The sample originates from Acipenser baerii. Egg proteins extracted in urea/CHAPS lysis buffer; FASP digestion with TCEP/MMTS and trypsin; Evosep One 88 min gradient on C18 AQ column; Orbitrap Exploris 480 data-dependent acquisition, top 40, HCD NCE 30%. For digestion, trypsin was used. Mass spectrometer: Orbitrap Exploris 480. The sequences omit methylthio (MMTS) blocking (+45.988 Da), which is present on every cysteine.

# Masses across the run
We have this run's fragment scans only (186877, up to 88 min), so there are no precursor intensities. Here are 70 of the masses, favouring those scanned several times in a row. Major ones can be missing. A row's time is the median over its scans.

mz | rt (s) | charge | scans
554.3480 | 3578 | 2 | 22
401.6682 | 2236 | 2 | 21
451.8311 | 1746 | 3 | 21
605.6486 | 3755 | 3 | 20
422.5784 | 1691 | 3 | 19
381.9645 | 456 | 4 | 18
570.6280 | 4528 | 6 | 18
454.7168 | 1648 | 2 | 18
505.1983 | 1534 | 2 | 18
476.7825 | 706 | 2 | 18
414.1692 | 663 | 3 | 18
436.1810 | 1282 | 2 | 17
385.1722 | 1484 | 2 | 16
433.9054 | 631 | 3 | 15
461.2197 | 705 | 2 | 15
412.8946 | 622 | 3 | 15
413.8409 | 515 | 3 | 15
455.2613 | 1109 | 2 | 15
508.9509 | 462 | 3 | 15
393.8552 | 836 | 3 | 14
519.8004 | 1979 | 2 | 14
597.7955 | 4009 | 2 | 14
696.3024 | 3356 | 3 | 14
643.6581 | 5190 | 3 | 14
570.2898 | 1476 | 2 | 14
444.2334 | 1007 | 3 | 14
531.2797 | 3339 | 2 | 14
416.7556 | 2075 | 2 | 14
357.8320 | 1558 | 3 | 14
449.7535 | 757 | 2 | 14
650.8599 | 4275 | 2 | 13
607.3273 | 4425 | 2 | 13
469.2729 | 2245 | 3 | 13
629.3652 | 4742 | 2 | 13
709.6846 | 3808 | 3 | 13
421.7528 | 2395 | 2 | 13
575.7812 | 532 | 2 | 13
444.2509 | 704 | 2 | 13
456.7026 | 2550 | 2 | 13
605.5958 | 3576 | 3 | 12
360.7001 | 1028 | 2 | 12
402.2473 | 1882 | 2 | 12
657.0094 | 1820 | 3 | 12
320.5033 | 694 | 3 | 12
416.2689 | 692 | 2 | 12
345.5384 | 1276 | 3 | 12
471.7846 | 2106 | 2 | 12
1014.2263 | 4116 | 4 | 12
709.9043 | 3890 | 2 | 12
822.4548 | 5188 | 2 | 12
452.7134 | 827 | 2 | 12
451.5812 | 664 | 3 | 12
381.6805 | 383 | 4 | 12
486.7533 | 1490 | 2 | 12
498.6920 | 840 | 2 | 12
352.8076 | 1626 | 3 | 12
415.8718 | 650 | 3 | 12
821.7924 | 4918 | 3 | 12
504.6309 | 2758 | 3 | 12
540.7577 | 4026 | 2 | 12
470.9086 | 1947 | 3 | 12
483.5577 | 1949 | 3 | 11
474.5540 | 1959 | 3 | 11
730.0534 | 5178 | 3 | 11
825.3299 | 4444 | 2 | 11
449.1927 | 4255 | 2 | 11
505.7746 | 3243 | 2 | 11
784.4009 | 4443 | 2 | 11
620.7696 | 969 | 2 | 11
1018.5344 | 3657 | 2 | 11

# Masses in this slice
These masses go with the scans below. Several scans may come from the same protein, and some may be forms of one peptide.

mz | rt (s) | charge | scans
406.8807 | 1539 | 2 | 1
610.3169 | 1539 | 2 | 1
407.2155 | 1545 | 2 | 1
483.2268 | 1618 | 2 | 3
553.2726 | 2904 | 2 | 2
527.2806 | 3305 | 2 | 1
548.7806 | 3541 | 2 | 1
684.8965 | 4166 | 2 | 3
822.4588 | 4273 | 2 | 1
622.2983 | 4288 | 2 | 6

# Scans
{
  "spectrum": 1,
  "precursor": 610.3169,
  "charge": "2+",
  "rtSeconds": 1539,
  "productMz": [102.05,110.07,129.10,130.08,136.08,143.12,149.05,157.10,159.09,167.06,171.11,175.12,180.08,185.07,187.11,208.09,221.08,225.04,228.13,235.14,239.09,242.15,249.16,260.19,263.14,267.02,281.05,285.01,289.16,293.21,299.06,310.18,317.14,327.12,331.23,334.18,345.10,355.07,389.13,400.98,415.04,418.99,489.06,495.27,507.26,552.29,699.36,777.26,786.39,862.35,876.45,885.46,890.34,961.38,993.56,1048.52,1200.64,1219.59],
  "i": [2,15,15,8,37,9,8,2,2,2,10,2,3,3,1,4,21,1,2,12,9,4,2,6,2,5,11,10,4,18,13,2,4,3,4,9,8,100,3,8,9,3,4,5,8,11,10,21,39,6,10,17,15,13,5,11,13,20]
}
Assignment: VAYVSFGPHGGK with an M+1 precursor
Estimated probability: 99%
From: a variant or close relative of Large ribosomal subunit protein eL14 (EOD39_7757, A0A444U5V2, Acipenser ruthenus)
Labelled peaks: immonium H (110.07), y1-18 (129.10), immonium Y (136.08), a2 (143.12), b2 (171.11), y2-17 (187.11), b3 (334.18), y5 (495.27), y6 (552.29), y7 (699.36), y8 (786.39), y9 (885.46), y10 (1048.52)

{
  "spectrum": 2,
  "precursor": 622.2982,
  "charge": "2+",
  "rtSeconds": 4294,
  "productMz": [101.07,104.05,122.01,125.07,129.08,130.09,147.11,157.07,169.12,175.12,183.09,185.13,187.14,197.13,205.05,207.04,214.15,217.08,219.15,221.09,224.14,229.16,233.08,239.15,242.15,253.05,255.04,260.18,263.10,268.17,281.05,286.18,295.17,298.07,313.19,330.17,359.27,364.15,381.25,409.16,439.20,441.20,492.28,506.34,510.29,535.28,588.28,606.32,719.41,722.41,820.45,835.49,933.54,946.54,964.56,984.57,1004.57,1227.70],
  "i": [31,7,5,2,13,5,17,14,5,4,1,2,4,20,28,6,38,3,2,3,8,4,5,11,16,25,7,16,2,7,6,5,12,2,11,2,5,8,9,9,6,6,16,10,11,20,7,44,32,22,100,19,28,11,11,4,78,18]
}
Assignment: CMQLTDFVIK
Estimated probability: 99%
From: Large ribosomal subunit protein eL14 (EOD39_7757, A0A444U5V2, Acipenser ruthenus)
Labelled peaks: immonium Q (101.07), immonium M (104.05), a1 (122.01), y1-17 (130.09), a2 (253.05), b2 (281.05), y3 (359.27), y4 (506.34), y6 (722.41), y7 (835.49)

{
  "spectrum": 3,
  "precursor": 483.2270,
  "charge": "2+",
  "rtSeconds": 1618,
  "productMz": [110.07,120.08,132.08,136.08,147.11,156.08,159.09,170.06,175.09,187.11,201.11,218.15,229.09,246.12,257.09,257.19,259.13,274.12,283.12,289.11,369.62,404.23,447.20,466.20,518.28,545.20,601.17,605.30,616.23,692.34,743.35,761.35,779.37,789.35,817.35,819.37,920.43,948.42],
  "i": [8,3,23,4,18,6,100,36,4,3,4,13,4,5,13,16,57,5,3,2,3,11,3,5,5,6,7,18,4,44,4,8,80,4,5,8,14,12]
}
Assignment: WSSSNWAK
Estimated probability: 99%
From: Large ribosomal subunit protein eL14 (EOD39_7757, A0A444U5V2, Acipenser ruthenus)
Labelled peaks: immonium W (159.09), y2 (218.15), a2 (246.12), b2 (274.12), internal SSN (289.11), y3 (404.23), b5-17 (545.20), y5 (605.30), y6 (692.34), y7-18 (761.35), y7 (779.37)

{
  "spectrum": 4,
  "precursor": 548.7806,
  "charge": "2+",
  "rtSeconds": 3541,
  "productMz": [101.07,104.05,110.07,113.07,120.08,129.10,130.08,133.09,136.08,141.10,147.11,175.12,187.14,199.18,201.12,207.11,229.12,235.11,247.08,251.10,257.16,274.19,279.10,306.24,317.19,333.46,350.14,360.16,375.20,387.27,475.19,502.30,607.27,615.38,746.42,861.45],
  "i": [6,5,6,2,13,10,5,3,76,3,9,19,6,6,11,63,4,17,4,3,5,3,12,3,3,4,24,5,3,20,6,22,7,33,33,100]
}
Assignment: AYDMLDIVR with an M+1 precursor
Estimated probability: 99%
From: Propionyl-CoA carboxylase beta chain, mitochondrial (EOD39_8458, A0A444U3N4, Acipenser ruthenus)
Labelled peaks: immonium M (104.05), immonium Y (136.08), y1 (175.12), internal LD-28 (201.12), a2 (207.11), internal LD (229.12), b2 (235.11), internal DM (247.08), internal YD-28 (251.10), y2-17 (257.16), y2 (274.19), internal YD (279.10), b3 (350.14), internal DML (360.16), y3 (387.27), internal DMLD (475.19), y4 (502.30), y5 (615.38), y6 (746.42), y7 (861.45)

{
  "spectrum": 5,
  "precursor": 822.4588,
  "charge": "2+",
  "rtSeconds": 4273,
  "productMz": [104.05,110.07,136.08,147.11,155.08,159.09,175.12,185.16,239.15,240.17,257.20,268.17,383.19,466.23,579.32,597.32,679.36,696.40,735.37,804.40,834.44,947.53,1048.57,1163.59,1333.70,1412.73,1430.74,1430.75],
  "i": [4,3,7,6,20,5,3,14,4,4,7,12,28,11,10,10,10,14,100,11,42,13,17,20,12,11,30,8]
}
Assignment: LVPGLDTIVPFENTK with an M+1 precursor
Estimated probability: 99%
From: Propionyl-CoA carboxylase beta chain, mitochondrial (EOD39_8458, A0A444U3N4, Acipenser ruthenus)
Labelled peaks: internal PG (155.08), a2 (185.16), internal PGL (268.17), internal PGLD (383.19), b7 (696.40), y6 (735.37), y7 (834.44), y8 (947.53), y9 (1048.57), y10 (1163.59), y12 (1333.70), y13 (1430.75)

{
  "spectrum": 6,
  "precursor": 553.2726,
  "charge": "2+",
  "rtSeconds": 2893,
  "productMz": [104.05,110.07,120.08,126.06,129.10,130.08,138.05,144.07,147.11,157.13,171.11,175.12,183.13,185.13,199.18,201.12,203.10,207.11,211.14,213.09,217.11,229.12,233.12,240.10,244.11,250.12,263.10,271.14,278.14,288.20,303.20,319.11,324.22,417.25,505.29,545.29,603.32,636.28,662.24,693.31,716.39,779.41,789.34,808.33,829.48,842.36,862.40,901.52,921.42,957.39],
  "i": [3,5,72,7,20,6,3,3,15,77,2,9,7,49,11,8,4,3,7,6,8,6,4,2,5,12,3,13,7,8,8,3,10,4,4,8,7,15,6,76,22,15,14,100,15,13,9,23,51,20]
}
Assignment: ALIDGPCSGVK
Estimated probability: 99%
From: Large ribosomal subunit protein eL14 (EOD39_7757, A0A444U5V2, Acipenser ruthenus)
Labelled peaks: y1 (147.11), a2 (157.13), b2 (185.13), internal ID-28 (201.12), internal ID (229.12), y3 (303.20), y6 (636.28), y7 (693.31), y8 (808.33), b9-18 (842.36), y9 (921.42)

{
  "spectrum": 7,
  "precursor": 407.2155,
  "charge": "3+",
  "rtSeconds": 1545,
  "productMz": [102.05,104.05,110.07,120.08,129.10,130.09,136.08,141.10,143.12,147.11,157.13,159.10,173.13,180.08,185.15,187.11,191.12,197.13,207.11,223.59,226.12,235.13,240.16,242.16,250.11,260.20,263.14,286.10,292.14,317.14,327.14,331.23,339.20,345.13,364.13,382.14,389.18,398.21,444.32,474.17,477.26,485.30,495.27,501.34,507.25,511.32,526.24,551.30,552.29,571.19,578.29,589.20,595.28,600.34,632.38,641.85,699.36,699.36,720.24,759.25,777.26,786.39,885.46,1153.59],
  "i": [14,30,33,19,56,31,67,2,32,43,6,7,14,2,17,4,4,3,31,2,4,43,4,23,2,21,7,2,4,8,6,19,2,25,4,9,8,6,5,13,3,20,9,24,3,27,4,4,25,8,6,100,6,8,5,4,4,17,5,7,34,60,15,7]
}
Assignment: VAYVSFGPHGGK with an M+1 precursor
Estimated probability: 99%
From: a variant or close relative of Large ribosomal subunit protein eL14 (EOD39_7757, A0A444U5V2, Acipenser ruthenus)
Labelled peaks: immonium H (110.07), immonium F (120.08), y1-18 (129.10), y1-17 (130.09), immonium Y (136.08), a2 (143.12), y1 (147.11), y2-17 (187.11), internal GPH (292.14), y4 (398.21), y5 (495.27), y6 (552.29), y7 (699.36), y8 (786.39), y9 (885.46)

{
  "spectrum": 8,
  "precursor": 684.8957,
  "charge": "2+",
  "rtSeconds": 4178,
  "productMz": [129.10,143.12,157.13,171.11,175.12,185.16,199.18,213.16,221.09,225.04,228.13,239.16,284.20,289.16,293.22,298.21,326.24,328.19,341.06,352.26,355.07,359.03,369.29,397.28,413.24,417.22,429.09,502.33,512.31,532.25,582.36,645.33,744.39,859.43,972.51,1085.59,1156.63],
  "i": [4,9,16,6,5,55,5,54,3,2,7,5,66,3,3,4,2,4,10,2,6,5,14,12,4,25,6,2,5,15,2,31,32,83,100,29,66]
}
Assignment: LVAIIDVIDQNR
Estimated probability: 99%
From: Large ribosomal subunit protein eL14 (EOD39_7757, A0A444U5V2, Acipenser ruthenus)
Labelled peaks: internal VA-28 (143.12), internal VA (171.11), y1 (175.12), b2 (213.16), b3 (284.20), y2 (289.16), internal AII (298.21), a4 (369.29), b4 (397.28), internal AIID (413.24), y3 (417.22), y4 (532.25), y5 (645.33), y6 (744.39), y7 (859.43), y8 (972.51), y9 (1085.59), y10 (1156.63)

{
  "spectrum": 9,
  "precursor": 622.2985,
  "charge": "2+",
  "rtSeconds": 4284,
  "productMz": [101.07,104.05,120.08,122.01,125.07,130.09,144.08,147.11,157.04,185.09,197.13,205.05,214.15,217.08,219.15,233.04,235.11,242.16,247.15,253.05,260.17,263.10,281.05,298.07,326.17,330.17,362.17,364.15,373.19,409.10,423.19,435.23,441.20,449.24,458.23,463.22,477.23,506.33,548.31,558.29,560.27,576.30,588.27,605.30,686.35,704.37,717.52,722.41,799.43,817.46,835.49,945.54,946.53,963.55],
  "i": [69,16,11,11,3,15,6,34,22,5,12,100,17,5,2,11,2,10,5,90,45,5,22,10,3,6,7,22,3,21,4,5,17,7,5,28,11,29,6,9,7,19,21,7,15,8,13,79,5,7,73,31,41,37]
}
Same precursor as scan 2 and at about the same time. Shared peaks include scan 2's b2, y4, y6 and y7.
Assignment: CMQLTDFVIK
Estimated probability: 99%
From: Large ribosomal subunit protein eL14 (EOD39_7757, A0A444U5V2, Acipenser ruthenus)
Labelled peaks: immonium Q (101.07), immonium M (104.05), immonium F (120.08), a1 (122.01), y1-17 (130.09), y1 (147.11), internal TD (217.08), internal FV-28 (219.15), internal DF-28 (235.11), internal FV (247.15), a2 (253.05), internal DF (263.10), b2 (281.05), internal LTD (330.17), internal DFV (362.17), internal TDF (364.15), internal MQL (373.19), b3 (409.10), internal QLTD (458.23), internal LTDF (477.23), y4 (506.33), y6 (722.41), y7 (835.49), y8-18 (945.54), y8-17 (946.53), y8 (963.55)

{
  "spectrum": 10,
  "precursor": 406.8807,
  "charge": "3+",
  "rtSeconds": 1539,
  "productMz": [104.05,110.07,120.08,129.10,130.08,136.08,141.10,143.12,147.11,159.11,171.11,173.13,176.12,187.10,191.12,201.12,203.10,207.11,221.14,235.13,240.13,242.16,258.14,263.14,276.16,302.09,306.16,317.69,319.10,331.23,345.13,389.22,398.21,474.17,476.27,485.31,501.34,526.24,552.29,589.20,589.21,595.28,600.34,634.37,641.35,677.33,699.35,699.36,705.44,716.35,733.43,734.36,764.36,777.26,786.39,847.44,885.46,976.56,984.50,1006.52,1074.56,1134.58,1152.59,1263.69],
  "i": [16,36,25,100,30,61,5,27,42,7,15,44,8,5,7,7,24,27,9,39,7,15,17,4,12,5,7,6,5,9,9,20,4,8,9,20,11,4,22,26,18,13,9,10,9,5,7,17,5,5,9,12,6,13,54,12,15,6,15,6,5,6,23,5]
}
Assignment: VAYVSFGPHGGK
Estimated probability: 99%
From: a variant or close relative of Large ribosomal subunit protein eL14 (EOD39_7757, A0A444U5V2, Acipenser ruthenus)
Labelled peaks: immonium H (110.07), immonium F (120.08), y1-18 (129.10), y1-17 (130.08), immonium Y (136.08), a2 (143.12), y1 (147.11), b2 (171.11), y2-17 (187.10), y4 (398.21), y6 (552.29), y7 (699.35), y8 (786.39), y9 (885.46)

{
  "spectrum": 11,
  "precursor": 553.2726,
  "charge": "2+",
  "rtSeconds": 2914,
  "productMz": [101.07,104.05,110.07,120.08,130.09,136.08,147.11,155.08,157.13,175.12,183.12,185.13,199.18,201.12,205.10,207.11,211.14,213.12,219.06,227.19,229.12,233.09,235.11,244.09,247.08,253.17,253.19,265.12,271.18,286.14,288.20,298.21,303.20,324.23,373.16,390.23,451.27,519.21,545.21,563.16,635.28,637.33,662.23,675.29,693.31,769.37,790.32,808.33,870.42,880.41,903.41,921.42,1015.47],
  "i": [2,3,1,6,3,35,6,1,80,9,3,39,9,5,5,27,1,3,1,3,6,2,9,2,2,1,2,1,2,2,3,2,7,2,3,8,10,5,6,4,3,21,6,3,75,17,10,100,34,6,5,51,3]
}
The same precursor as scan 6 and at about the same time. Recurring here: that scan's b2, y1, y3, y7, y8 and y9.
Assignment: ALIDGPCSGVK
Estimated probability: 99%
From: Large ribosomal subunit protein eL14 (EOD39_7757, A0A444U5V2, Acipenser ruthenus)
Labelled peaks: y1-17 (130.09), y1 (147.11), internal GP (155.08), a2 (157.13), b2 (185.13), internal ID-28 (201.12), internal ID (229.12), internal IDG (286.14), b3 (298.21), y3 (303.20), y7-18 (675.29), y7 (693.31), y8-18 (790.32), y8 (808.33), y9-18 (903.41), y9 (921.42)

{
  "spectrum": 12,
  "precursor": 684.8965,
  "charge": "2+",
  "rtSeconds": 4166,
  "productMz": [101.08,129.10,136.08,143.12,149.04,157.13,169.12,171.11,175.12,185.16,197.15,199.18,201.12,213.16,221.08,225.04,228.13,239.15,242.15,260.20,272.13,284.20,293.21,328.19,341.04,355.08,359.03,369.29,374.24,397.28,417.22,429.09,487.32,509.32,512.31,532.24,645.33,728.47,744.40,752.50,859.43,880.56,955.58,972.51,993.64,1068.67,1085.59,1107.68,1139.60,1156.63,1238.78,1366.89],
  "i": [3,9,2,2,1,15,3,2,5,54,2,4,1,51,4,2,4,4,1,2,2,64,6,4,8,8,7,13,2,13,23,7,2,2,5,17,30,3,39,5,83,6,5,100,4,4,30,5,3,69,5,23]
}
The same precursor as scan 8 and at about the same time. The peaks in common include that scan's y3, y4, y5, y6, y7, y8, y9 and y10.
Assignment: LVAIIDVIDQNR
Estimated probability: 99%
From: Large ribosomal subunit protein eL14 (EOD39_7757, A0A444U5V2, Acipenser ruthenus)
Labelled peaks: internal VA-28 (143.12), internal VA (171.11), y1 (175.12), b2 (213.16), y2-17 (272.13), b3 (284.20), internal IDV (328.19), a4 (369.29), b4 (397.28), y3 (417.22), y4 (532.24), y5 (645.33), y6 (744.40), y7 (859.43), y8 (972.51), y9 (1085.59), y10-17 (1139.60), y10 (1156.63)

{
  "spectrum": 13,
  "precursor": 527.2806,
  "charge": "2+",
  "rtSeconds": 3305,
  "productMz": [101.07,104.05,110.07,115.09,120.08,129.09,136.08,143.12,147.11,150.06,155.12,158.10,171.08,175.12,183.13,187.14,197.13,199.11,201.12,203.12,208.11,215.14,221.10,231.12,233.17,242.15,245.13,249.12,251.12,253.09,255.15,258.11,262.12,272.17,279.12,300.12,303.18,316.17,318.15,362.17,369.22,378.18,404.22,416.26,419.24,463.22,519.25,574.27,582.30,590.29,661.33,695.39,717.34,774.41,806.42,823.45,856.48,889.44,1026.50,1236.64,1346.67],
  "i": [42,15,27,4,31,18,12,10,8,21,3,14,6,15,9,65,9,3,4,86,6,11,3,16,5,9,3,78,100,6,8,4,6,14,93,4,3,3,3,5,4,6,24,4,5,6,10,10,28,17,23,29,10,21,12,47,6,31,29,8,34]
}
Assignment: MVQLYFPR
Estimated probability: 99%
From: 28S ribosomal protein S22, mitochondrial (EOD39_9287, A0A662YV75, Acipenser ruthenus)
Labelled peaks: immonium Q (101.07), immonium M (104.05), immonium F (120.08), immonium Y (136.08), y1 (175.12), a2 (203.12), b2 (231.12), y2-17 (255.15), y2 (272.17), y3 (419.24), y4 (582.30), y5 (695.39), y6-17 (806.42), y6 (823.45)

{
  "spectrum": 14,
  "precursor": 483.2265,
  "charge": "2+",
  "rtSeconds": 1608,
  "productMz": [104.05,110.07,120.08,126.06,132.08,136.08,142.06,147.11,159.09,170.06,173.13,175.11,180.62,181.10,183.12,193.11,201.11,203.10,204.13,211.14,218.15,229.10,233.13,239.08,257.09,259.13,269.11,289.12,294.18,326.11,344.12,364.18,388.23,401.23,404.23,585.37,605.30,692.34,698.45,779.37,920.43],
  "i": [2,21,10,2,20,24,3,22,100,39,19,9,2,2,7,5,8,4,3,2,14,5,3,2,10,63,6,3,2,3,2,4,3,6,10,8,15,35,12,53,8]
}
The same precursor as scan 3 and at about the same time. The peaks in common include scan 3's y2, y3, y5, y6 and y7.
Assignment: WSSSNWAK
Estimated probability: 99%
From: Large ribosomal subunit protein eL14 (EOD39_7757, A0A444U5V2, Acipenser ruthenus)
Labelled peaks: immonium W (159.09), y2 (218.15), y3 (404.23), y5 (605.30), y6 (692.34), y7 (779.37)

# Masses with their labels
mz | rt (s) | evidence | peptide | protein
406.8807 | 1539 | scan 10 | VAYVSFGPHGGK | a variant or close relative of Large ribosomal subunit protein eL14 (A0A444U5V2)
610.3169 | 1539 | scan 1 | VAYVSFGPHGGK with an M+1 precursor | a variant or close relative of Large ribosomal subunit protein eL14 (A0A444U5V2)
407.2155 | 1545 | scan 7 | VAYVSFGPHGGK with an M+1 precursor | a variant or close relative of Large ribosomal subunit protein eL14 (A0A444U5V2)
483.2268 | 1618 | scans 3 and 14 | WSSSNWAK | Large ribosomal subunit protein eL14 (A0A444U5V2)
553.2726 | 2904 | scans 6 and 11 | ALIDGPCSGVK | Large ribosomal subunit protein eL14 (A0A444U5V2)
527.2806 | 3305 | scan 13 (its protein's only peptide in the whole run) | MVQLYFPR | 28S ribosomal protein S22, mitochondrial (A0A662YV75) (rests on one peptide)
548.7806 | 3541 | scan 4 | AYDMLDIVR with an M+1 precursor | Propionyl-CoA carboxylase beta chain, mitochondrial (A0A444U3N4)
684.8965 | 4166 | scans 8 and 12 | LVAIIDVIDQNR | Large ribosomal subunit protein eL14 (A0A444U5V2)
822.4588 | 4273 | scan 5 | LVPGLDTIVPFENTK with an M+1 precursor | Propionyl-CoA carboxylase beta chain, mitochondrial (A0A444U3N4)
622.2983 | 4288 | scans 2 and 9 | CMQLTDFVIK | Large ribosomal subunit protein eL14 (A0A444U5V2)

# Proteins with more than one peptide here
- Scans 1, 2, 3, 6, 7, 8, 9, 10, 11, 12 and 14: 5 peptides of Large ribosomal subunit protein eL14 (EOD39_7757, A0A444U5V2, Acipenser ruthenus) or of its close relatives.
- Scans 4 and 5: 2 peptides of Propionyl-CoA carboxylase beta chain, mitochondrial (EOD39_8458, A0A444U3N4, Acipenser ruthenus). These scans cover residues 316-339 of its 557 residues.